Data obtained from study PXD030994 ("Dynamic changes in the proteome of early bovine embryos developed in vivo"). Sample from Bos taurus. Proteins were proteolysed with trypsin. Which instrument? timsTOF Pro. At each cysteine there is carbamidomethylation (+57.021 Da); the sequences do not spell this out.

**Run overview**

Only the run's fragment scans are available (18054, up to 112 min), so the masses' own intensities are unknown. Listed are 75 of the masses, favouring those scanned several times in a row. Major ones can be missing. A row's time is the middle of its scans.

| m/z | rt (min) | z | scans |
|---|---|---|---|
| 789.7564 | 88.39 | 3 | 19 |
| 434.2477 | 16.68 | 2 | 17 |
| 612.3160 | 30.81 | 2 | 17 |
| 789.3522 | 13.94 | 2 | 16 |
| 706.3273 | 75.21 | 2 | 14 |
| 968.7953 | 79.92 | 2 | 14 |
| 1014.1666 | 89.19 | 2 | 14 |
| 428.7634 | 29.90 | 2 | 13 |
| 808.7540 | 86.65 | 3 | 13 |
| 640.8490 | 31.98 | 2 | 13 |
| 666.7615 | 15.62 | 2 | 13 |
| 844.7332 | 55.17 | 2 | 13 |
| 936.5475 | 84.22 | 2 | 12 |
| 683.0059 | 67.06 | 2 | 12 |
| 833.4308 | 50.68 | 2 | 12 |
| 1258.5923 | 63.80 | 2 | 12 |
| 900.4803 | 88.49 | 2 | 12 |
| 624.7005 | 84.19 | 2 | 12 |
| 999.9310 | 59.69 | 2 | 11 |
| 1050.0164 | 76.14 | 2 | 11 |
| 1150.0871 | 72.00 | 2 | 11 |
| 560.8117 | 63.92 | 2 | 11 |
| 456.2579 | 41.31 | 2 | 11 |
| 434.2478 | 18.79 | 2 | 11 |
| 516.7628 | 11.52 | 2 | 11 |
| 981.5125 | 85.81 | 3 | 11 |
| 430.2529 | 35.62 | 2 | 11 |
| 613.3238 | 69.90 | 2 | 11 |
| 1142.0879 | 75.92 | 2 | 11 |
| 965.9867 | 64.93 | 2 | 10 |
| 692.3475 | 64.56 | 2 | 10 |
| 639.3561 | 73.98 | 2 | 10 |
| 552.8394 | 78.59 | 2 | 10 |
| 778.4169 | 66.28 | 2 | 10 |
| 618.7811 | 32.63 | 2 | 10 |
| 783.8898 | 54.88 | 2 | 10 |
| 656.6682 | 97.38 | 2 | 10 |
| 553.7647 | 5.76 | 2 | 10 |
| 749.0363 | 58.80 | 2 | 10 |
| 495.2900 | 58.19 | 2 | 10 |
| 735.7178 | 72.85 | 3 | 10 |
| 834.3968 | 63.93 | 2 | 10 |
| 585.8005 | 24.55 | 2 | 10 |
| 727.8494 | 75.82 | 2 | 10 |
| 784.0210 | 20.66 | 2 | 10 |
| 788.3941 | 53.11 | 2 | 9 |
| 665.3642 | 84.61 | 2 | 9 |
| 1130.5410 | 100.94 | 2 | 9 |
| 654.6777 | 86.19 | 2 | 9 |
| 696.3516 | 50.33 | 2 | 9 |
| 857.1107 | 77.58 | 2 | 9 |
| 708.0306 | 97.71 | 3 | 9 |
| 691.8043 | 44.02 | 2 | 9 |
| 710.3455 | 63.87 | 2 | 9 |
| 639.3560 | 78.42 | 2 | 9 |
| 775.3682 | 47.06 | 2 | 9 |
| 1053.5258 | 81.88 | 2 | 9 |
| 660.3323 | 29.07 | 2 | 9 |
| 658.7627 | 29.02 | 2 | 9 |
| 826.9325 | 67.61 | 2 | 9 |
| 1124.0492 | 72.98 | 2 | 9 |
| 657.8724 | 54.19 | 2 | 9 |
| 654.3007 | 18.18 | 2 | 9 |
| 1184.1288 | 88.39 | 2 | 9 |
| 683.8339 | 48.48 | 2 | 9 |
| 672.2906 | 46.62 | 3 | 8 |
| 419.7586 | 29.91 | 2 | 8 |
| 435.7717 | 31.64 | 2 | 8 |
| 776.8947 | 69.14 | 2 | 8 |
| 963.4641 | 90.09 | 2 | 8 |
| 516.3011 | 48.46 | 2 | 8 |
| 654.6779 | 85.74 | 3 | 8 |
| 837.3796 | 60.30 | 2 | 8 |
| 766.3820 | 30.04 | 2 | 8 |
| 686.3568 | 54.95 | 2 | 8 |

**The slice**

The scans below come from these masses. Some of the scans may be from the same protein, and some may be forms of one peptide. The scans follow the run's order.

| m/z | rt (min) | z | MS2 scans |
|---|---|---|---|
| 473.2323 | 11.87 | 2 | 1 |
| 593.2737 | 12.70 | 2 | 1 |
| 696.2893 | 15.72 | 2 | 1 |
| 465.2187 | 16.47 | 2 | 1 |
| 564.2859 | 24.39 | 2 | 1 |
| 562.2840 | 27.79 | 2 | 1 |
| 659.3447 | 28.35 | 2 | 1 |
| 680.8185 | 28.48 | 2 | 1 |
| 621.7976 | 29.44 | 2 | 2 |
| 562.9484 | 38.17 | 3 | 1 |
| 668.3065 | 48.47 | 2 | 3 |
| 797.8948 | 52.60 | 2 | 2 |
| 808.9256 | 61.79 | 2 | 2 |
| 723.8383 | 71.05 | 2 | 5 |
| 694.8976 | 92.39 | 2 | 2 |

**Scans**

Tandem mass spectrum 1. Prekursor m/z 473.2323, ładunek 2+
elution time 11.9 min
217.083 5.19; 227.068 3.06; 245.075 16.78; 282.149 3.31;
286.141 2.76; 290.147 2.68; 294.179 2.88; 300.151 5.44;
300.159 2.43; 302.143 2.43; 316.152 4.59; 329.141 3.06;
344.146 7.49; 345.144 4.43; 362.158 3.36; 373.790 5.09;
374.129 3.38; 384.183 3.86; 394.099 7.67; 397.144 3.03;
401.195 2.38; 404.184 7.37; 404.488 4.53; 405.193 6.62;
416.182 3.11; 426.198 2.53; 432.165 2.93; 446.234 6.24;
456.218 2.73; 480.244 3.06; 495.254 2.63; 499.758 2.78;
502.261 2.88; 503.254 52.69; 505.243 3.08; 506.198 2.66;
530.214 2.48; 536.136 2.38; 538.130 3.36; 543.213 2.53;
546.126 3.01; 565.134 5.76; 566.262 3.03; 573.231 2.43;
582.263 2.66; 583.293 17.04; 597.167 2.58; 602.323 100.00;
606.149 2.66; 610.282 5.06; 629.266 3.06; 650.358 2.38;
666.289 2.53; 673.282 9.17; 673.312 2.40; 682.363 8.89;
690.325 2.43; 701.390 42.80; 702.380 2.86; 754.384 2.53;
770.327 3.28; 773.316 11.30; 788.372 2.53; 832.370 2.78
Peaks accounted for: 290.15 is y2 +DR | 404.18 is y3 +N | 503.25 is y4 +V | 602.32 is y5 +V | 701.39 is y6 +V | 245.08 is b2 +DE | 344.15 is b3 +V | 227.07 is b2-H2O | 217.08 is a2 | 316.15 is a3 | 329.14 is int. VND
Interpretation: DEVVVNDR
Estimated confidence: 0.99
Other contenders: none

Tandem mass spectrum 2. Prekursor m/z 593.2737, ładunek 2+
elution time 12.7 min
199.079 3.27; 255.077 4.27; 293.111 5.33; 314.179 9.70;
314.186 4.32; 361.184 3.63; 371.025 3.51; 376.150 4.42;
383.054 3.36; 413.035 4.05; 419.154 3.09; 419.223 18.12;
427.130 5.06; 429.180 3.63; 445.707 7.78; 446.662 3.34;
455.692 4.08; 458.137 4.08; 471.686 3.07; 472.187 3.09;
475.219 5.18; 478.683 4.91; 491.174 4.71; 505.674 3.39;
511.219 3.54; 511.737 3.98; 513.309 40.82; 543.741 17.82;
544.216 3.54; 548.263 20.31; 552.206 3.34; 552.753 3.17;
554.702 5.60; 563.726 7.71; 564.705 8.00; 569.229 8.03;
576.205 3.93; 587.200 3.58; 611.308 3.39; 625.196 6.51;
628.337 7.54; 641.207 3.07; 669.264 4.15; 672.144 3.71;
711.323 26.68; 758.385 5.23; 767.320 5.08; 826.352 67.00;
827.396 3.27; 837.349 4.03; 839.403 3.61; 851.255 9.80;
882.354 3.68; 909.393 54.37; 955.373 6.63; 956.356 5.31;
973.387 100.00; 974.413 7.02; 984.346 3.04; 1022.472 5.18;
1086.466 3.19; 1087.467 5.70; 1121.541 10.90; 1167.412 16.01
Peaks accounted for: 419.22 is y4 | 548.26 is y5 +E | 711.32 is y6 +Y | 826.35 is y7 +D | 973.39 is y8 +M[Oxidation] | 1086.47 is y9 +I | 543.74 is y9^2 | 475.22 is b4 | 767.32 is b6 +YE | 314.18 is y3-H2O | 909.39 is y8-CH4SO | 955.37 is y8-H2O | 956.36 is y8-NH3 | 478.68 is y8-NH3^2 | 1022.47 is y9-CH4SO | 511.74 is y9-CH4SO^2 | 293.11 is int. YE | 376.15 is int. IM[Oxidation]D
Interpretation: VIM[Oxidation]DYESQGK
Estimated confidence: 0.99
Other contenders: none

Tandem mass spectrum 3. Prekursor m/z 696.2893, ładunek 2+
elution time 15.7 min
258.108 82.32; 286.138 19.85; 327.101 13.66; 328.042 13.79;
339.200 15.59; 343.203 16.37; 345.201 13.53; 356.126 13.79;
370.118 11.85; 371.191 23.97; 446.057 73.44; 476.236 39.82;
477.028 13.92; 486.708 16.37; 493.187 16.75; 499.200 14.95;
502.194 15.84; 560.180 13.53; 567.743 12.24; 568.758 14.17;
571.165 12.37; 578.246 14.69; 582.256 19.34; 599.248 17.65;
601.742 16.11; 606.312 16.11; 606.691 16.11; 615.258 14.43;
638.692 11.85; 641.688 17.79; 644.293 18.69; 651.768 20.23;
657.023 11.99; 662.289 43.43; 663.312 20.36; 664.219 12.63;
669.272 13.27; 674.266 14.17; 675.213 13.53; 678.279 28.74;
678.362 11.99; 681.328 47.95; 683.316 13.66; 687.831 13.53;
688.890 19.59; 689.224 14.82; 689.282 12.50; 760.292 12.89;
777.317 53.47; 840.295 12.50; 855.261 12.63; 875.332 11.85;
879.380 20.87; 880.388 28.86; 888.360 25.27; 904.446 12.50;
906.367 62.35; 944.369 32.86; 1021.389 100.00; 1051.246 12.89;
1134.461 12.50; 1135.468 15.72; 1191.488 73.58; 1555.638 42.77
Peaks accounted for: 476.24 is y4 | 662.29 is y6 +GE | 777.32 is y7 +D | 906.37 is y8 +E | 1021.39 is y9 +D | 1134.46 is y10 +L | 567.74 is y10^2 | 1191.49 is y11 +G | 258.11 is b3 +AEG | 371.19 is b4 +L | 615.26 is b6 +DE | 644.29 is y6-H2O | 760.29 is y7-NH3 | 888.36 is y8-H2O | 502.19 is y9-H2O^2 | 651.77 is y12-H2O^2 | 286.14 is int. GLD | 1135.47 is y10+i
Interpretation: AEGLDEDGEEEAK
Estimated confidence: 0.99
Other contenders: none

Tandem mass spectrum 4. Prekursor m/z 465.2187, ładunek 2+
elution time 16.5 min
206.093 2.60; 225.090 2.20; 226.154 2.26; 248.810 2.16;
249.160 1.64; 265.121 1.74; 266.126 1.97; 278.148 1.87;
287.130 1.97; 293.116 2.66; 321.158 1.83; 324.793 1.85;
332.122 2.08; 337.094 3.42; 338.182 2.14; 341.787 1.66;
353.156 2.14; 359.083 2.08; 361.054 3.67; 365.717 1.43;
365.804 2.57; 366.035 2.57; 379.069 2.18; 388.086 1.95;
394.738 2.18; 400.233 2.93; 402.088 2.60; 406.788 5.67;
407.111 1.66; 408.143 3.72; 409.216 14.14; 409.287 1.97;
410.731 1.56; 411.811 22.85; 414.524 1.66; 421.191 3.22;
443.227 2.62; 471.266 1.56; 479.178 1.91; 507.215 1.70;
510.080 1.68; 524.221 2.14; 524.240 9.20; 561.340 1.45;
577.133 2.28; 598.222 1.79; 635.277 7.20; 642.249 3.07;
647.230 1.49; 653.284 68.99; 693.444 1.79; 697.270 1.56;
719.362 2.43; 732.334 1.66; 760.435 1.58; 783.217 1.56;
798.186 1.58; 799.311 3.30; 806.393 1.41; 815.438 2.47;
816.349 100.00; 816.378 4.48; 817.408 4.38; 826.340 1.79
Peaks accounted for: 338.18 is y2 +YR | 409.22 is y3 +A | 524.24 is y4 +D | 653.28 is y5 +E | 816.35 is y6 +Y | 321.16 is y2-NH3 | 507.22 is y4-NH3 | 635.28 is y5-H2O | 799.31 is y6-NH3 | 249.16 is a2
Interpretation: IYEDAYR
Estimated confidence: 0.99
Other contenders: none

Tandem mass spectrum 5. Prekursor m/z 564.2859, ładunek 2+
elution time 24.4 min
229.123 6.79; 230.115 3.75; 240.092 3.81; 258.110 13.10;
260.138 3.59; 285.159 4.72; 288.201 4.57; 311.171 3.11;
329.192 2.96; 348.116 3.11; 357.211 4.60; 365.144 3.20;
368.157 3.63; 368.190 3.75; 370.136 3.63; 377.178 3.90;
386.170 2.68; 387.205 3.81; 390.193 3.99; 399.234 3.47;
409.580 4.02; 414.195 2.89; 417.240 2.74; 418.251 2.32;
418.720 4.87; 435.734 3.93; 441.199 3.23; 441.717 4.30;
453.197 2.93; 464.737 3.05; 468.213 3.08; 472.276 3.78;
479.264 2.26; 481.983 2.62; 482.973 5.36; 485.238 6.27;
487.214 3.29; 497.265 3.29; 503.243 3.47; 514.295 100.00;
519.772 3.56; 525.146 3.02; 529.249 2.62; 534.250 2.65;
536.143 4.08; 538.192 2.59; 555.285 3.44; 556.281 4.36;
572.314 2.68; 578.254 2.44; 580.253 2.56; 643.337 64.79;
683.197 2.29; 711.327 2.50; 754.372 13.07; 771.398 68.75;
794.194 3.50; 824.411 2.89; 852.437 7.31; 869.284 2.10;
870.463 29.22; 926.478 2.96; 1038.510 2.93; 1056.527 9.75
Peaks accounted for: 288.20 is y2 +LR | 417.24 is y3 +E | 514.30 is y4 +P | 643.34 is y5 +E | 1056.53 is y10 | 414.20 is b5 | 485.24 is b6 +A | 711.33 is b8 +EP | 399.23 is y3-H2O | 497.27 is y4-NH3 | 1038.51 is y10-H2O | 555.29 is p-H2O^2
Interpretation: AEAAAAEPELR
Estimated confidence: 0.98
Other contenders: none

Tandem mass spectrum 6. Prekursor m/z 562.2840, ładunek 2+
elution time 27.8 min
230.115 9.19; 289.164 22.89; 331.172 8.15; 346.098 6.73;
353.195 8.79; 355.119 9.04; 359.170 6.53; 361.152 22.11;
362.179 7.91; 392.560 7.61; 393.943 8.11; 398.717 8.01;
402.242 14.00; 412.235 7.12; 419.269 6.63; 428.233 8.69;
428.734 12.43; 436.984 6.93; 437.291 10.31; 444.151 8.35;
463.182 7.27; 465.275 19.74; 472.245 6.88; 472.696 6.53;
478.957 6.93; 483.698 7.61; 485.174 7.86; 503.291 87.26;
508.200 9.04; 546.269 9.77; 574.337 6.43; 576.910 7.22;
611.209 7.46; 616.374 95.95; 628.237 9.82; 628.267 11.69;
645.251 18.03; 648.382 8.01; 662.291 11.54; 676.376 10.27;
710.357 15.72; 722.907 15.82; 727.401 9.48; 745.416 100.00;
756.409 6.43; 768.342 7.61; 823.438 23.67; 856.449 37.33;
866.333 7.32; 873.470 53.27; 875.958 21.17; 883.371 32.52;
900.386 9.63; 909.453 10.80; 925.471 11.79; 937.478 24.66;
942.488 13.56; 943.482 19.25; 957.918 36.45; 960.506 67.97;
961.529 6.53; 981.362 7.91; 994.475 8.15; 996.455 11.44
Peaks accounted for: 289.16 is y2 +NR | 402.24 is y3 +L | 503.29 is y4 +T | 616.37 is y5 +L | 745.42 is y6 +E | 873.47 is y7 +Q | 960.51 is y8 +S | 508.20 is b4 | 727.40 is y6-H2O | 856.45 is y7-NH3 | 428.23 is y7-H2O^2 | 942.49 is y8-H2O | 943.48 is y8-NH3 | 472.25 is y8-NH3^2 | 361.15 is b3-H2O
Interpretation: YSQELTLNR
Estimated confidence: 0.99
Other contenders: none

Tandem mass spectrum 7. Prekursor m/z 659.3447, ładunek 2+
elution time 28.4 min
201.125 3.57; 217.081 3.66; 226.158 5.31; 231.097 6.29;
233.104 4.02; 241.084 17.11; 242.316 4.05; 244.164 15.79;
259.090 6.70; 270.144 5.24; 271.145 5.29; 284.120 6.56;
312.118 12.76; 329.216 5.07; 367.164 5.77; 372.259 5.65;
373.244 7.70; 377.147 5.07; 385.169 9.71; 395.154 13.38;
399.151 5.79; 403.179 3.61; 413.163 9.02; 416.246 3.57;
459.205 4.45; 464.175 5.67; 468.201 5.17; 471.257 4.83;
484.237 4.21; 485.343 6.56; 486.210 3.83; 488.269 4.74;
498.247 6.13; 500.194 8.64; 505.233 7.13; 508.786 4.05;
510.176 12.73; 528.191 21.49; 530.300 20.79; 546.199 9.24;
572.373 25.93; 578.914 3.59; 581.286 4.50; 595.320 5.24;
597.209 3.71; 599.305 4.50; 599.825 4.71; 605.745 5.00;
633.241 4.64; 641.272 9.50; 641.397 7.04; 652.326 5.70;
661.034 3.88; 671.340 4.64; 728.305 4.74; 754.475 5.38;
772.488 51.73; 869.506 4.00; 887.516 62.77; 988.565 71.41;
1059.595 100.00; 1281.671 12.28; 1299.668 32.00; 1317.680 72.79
Peaks accounted for: 244.16 is y2 +PK | 372.26 is y3 +K | 485.34 is y4 +L | 572.37 is y5 +S | 772.49 is y7 +LS | 887.52 is y8 +D | 988.57 is y9 +T | 1059.60 is y10 +A | 530.30 is y10^2 | 259.09 is b2 +EE | 546.20 is b5 +ATD | 641.40 is y6-H2O | 754.48 is y7-H2O | 869.51 is y8-H2O | 241.08 is b2-H2O | 312.12 is b3-H2O | 413.16 is b4-H2O | 528.19 is b5-H2O | 641.27 is b6-H2O | 728.31 is b7-H2O | 231.10 is a2 | 1317.68 is p | 217.08 is int. TD | 329.22 is int. SLK | 403.18 is int. DLSS | 416.25 is int. SSLK
Interpretation: EEATDLSSLKPK
Estimated confidence: 0.99
Other contenders: none

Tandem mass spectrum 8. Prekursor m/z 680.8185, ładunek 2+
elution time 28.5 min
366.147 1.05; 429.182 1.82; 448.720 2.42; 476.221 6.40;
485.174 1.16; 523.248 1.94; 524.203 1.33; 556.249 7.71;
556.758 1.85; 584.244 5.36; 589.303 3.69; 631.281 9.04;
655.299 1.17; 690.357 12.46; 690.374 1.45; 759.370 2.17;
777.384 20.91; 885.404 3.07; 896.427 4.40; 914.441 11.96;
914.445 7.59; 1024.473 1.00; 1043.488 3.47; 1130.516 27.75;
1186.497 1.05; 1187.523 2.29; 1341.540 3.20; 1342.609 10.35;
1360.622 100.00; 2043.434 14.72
Peaks accounted for: 476.22 is y3 +WDR | 589.30 is y4 +L | 690.36 is y5 +T | 777.38 is y6 +S | 914.45 is y7 +H | 1043.49 is y8 +E | 1130.52 is y9 +S | 631.28 is y10^2 +M | 584.24 is b5 | 885.40 is b8 +STL | 1186.50 is b10 +WD | 759.37 is y6-H2O | 896.43 is y7-H2O | 448.72 is y7-H2O^2 | 556.76 is y9-H2O^2 | 429.18 is b4-H2O | 556.25 is a5 | 1360.62 is p | 485.17 is int. MSEH
Interpretation: VMSEHSTLWDR
Estimated confidence: 0.99
Other contenders: none

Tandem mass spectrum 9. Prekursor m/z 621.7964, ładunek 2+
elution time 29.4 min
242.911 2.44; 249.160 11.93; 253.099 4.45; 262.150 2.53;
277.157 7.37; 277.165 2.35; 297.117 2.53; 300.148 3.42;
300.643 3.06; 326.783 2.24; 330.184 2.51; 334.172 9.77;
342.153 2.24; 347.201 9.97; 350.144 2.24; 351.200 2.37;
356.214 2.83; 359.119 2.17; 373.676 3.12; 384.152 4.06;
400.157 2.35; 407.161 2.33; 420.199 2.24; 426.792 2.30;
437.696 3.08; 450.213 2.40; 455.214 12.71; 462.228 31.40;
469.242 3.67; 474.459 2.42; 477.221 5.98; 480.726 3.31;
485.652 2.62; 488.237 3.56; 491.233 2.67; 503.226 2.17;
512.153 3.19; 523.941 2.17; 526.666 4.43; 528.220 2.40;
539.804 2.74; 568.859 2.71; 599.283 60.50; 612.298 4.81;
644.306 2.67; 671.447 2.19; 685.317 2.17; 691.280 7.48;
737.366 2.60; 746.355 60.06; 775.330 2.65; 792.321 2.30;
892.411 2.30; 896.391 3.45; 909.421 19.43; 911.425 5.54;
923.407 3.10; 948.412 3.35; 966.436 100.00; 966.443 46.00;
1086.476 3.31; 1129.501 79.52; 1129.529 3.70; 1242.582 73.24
Peaks accounted for: 347.20 is y3 +ATR | 462.23 is y4 +D | 599.28 is y5 +H | 300.15 is y5^2 | 746.36 is y6 +F | 373.68 is y6^2 | 909.42 is y7 +Y | 455.21 is y7^2 | 966.44 is y8 +G | 1129.50 is y9 +Y | 277.16 is b2 +LY | 334.17 is b3 +G | 644.31 is b5 +YF | 896.39 is b7 +HD | 249.16 is a2 | 1242.58 is p | 384.15 is int. YGY | 400.16 is int. FHD
Interpretation: LYGYFHDATR
Estimated confidence: 0.99
Other contenders: none

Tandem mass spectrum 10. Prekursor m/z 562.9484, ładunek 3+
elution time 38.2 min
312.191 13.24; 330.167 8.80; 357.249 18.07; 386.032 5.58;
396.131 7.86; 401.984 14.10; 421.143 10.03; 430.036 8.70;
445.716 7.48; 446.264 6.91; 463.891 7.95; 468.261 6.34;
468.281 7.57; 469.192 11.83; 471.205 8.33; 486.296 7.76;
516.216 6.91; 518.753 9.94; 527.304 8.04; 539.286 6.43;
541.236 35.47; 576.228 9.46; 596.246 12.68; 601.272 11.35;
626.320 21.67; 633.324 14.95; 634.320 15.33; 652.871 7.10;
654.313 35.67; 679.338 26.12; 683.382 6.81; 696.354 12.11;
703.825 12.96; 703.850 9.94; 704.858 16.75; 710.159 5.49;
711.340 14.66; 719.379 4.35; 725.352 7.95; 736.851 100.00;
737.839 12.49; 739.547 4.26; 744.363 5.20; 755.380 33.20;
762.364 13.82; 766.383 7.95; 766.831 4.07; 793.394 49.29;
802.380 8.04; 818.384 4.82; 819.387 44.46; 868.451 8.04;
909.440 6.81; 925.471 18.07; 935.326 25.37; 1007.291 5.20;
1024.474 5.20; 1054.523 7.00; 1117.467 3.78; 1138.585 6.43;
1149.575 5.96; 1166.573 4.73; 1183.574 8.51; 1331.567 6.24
Peaks accounted for: 357.25 is y3 +PLK | 486.30 is y4 +E | 633.32 is y5 +M[Oxidation] | 762.36 is y6 +E | 819.39 is y7 +G | 679.34 is y12^2 | 736.85 is y13^2 +D | 793.39 is y14^2 +L | 330.17 is b3 +TLD | 868.45 is b8 | 925.47 is b9 +G | 1054.52 is b10 +E | 601.27 is b11^2 +M[Oxidation] | 468.28 is y4-H2O | 744.36 is y6-H2O | 1183.57 is y11-H2O | 704.86 is y13-CH4SO^2 | 468.26 is b4-H2O | 518.75 is b10-H2O^2
Interpretation: TLDRPGDLGEM[Oxidation]EPLK
Estimated confidence: 0.99
Other contenders: none

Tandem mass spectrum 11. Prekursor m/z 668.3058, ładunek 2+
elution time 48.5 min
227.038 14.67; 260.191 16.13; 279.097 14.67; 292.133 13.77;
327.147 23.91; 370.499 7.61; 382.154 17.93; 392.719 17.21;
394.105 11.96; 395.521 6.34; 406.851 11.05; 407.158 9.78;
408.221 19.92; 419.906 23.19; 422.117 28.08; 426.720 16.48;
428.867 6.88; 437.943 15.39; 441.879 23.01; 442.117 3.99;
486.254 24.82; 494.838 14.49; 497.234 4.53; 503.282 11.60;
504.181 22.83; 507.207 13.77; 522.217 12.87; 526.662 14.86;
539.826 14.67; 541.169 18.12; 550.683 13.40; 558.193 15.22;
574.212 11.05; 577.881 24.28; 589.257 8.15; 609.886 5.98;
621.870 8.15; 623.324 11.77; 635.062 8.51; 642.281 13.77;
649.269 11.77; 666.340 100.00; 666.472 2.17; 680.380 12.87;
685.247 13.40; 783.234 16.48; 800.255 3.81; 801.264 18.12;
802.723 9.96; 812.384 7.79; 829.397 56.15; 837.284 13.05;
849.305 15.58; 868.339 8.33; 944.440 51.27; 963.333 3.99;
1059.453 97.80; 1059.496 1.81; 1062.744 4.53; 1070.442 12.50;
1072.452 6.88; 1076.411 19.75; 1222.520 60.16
Peaks accounted for: 260.19 is y2 +LK | 503.28 is y4 +QD | 666.34 is y5 +Y | 829.40 is y6 +Y | 944.44 is y7 +D | 1059.45 is y8 +D | 1222.52 is y9 +Y | 507.21 is b4 | 1076.41 is b8 | 486.25 is y4-NH3 | 812.38 is y6-NH3
Interpretation: IYDDYYQDLK
Estimated confidence: 0.99
Other contenders: none

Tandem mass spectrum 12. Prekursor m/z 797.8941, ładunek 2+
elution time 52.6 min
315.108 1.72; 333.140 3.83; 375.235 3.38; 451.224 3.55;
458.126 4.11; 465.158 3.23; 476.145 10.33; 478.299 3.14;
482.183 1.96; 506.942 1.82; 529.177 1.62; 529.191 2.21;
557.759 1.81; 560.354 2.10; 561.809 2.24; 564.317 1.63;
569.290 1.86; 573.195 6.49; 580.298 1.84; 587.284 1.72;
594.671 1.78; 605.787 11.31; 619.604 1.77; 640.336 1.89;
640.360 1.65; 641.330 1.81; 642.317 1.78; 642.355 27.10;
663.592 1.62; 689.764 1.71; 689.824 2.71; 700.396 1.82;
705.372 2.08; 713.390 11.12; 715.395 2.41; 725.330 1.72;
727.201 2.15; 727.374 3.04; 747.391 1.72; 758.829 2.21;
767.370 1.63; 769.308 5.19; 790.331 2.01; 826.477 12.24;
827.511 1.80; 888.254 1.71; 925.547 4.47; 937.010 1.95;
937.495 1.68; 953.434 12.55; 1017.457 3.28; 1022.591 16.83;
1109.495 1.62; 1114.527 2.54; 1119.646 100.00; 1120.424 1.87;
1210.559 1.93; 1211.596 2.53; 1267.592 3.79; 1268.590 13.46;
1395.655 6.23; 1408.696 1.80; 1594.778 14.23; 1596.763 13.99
Peaks accounted for: 642.36 is y5 | 713.39 is y6 +A | 826.48 is y7 +L | 925.55 is y8 +V | 1022.59 is y9 +P | 1119.65 is y10 +P | 640.34 is y11^2 +C | 1408.70 is y12 +E | 476.15 is b4 | 573.20 is b5 +P | 769.31 is b7 +PV | 953.43 is b9 +LA | 458.13 is b4-H2O | 1594.78 is p | 478.30 is int. PPVLA
Interpretation: GEECPPVLAPQLER
Estimated confidence: 0.99
Other contenders: none

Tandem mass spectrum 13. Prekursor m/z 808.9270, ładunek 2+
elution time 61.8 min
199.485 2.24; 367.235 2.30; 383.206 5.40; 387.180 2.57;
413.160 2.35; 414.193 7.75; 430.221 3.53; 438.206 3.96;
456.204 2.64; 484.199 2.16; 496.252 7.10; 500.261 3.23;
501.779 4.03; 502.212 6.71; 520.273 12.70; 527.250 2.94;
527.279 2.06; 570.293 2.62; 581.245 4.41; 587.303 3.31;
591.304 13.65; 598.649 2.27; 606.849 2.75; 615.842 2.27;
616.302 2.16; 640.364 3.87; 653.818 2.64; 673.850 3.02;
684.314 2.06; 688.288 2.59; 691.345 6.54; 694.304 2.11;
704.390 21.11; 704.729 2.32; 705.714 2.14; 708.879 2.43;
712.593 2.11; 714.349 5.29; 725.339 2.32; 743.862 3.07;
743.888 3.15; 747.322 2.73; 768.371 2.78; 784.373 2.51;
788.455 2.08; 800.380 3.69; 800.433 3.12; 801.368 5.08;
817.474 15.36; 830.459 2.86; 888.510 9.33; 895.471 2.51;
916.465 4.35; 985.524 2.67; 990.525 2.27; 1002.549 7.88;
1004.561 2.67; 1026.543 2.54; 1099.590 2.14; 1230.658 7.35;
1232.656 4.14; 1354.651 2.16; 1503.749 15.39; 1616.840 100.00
Peaks accounted for: 383.21 is y3 +AHR | 520.27 is y4 +H | 591.30 is y5 +A | 704.39 is y6 +I | 817.47 is y7 +L | 888.51 is y8 +A | 1002.55 is y9 +N | 501.78 is y9^2 | 1230.66 is y11 +DL | 615.84 is y11^2 | 708.88 is y13^2 +AD | 1503.75 is y14 +S | 387.18 is b4 | 502.21 is b5 +D | 800.38 is b8 +LNA | 1026.54 is b10 +LI | 800.43 is y7-NH3 | 985.52 is y9-NH3 | 743.86 is y14-NH3^2 | 484.20 is b5-H2O | 1616.84 is p | 414.19 is int. DLNA
Interpretation: LSADDLNALIAHAHR
Estimated confidence: 0.99
Other contenders: none

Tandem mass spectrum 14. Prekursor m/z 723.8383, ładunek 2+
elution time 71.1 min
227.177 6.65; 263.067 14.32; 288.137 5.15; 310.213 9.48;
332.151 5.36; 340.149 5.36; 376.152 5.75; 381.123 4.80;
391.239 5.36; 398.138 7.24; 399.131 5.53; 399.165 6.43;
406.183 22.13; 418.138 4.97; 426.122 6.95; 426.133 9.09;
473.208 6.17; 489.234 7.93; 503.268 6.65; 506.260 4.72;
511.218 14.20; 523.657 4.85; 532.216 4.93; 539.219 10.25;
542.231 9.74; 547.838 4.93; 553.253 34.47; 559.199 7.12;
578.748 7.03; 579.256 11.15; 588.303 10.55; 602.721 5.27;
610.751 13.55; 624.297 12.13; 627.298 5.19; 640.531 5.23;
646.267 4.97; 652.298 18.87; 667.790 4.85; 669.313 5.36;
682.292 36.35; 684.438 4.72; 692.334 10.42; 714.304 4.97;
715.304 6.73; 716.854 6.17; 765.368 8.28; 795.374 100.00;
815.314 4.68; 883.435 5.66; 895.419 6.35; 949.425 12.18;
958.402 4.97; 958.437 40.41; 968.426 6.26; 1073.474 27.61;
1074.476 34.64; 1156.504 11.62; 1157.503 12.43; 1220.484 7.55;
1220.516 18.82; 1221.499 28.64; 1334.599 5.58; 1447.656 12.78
Peaks accounted for: 406.18 is y3 +CAR | 553.25 is y4 +F | 682.29 is y5 +E | 795.37 is y6 +L | 958.44 is y7 +Y | 1073.47 is y8 +D | 1220.52 is y9 +M[Oxidation] | 610.75 is y9^2 | 227.18 is b2 +LL | 489.23 is b4 +M[Oxidation]D | 652.30 is b5 +Y | 765.37 is b6 +L | 1156.50 is y9-CH4SO | 310.21 is b3-CH4SO | 588.30 is b5-CH4SO | 624.30 is a5 | 263.07 is int. M[Oxidation]D | 376.15 is int. LM[Oxidation]D | 426.13 is int. M[Oxidation]DY | 1074.48 is y8+i | 1157.50 is y9-CH4SO+i
Interpretation: LLM[Oxidation]DYLEFCAR
Estimated confidence: 0.99
Other contenders: none

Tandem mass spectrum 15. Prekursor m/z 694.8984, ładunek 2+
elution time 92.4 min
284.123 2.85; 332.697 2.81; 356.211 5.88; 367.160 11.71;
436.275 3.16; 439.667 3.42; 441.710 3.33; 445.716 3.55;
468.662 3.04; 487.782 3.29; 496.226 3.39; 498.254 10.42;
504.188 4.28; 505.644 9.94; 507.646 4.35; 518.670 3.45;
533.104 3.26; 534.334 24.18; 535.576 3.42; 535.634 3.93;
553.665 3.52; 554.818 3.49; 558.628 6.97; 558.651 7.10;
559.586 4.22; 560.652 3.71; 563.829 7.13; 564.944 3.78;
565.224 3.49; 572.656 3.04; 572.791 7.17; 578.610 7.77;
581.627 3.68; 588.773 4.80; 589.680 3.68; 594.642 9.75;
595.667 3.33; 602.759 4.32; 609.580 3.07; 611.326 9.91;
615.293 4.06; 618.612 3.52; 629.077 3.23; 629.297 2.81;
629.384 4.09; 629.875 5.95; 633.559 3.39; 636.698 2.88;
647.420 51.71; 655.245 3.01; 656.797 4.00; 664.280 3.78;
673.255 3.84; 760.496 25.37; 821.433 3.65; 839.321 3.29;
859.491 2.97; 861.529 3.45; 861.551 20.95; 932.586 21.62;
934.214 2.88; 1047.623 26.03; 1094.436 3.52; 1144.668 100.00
Peaks accounted for: 534.33 is y4 | 647.42 is y5 +I | 760.50 is y6 +I | 861.55 is y7 +T | 932.59 is y8 +A | 1047.62 is y9 +D | 1144.67 is y10 +P | 629.38 is y11^2 +L | 629.30 is b6 | 563.83 is y10-H2O^2 | 284.12 is int. PDA | 498.25 is int. PDATI
Interpretation: MLPDATIIVFLR
Estimated confidence: 0.99
Other contenders: none

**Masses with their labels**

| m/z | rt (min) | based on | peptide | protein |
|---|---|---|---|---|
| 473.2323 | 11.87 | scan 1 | DEVVVNDR | FUCA1 |
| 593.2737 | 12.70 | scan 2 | VIM[Oxidation]DYESQGK | PNP |
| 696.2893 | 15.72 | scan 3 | AEGLDEDGEEEAK | LRPAP1 |
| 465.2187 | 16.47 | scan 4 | IYEDAYR | TFAM |
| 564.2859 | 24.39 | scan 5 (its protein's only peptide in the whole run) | AEAAAAEPELR | RPGRIP1 (rests on one peptide) |
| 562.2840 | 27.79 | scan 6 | YSQELTLNR | ITGA6 |
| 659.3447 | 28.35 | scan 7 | EEATDLSSLKPK | PRXL2A |
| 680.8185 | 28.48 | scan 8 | VMSEHSTLWDR | NLRP8 |
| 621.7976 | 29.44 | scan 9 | LYGYFHDATR | AURKA |
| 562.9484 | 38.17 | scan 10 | TLDRPGDLGEM[Oxidation]EPLK | CTNND1 |
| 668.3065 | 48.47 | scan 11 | IYDDYYQDLK | CXADR |
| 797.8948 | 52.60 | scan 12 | GEECPPVLAPQLER | NLRP8 |
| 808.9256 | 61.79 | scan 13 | LSADDLNALIAHAHR | IMMT |
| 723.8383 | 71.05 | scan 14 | LLM[Oxidation]DYLEFCAR | BCL2L10 |
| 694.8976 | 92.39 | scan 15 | MLPDATIIVFLR | NLRP8 |

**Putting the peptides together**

- Scans 8, 12 and 15: 3 peptides of NLR family pyrin domain containing 8 (NLRP8, E1BL33). These scans cover residues 159-169, 326-337 and 833-846 of its 1061 residues.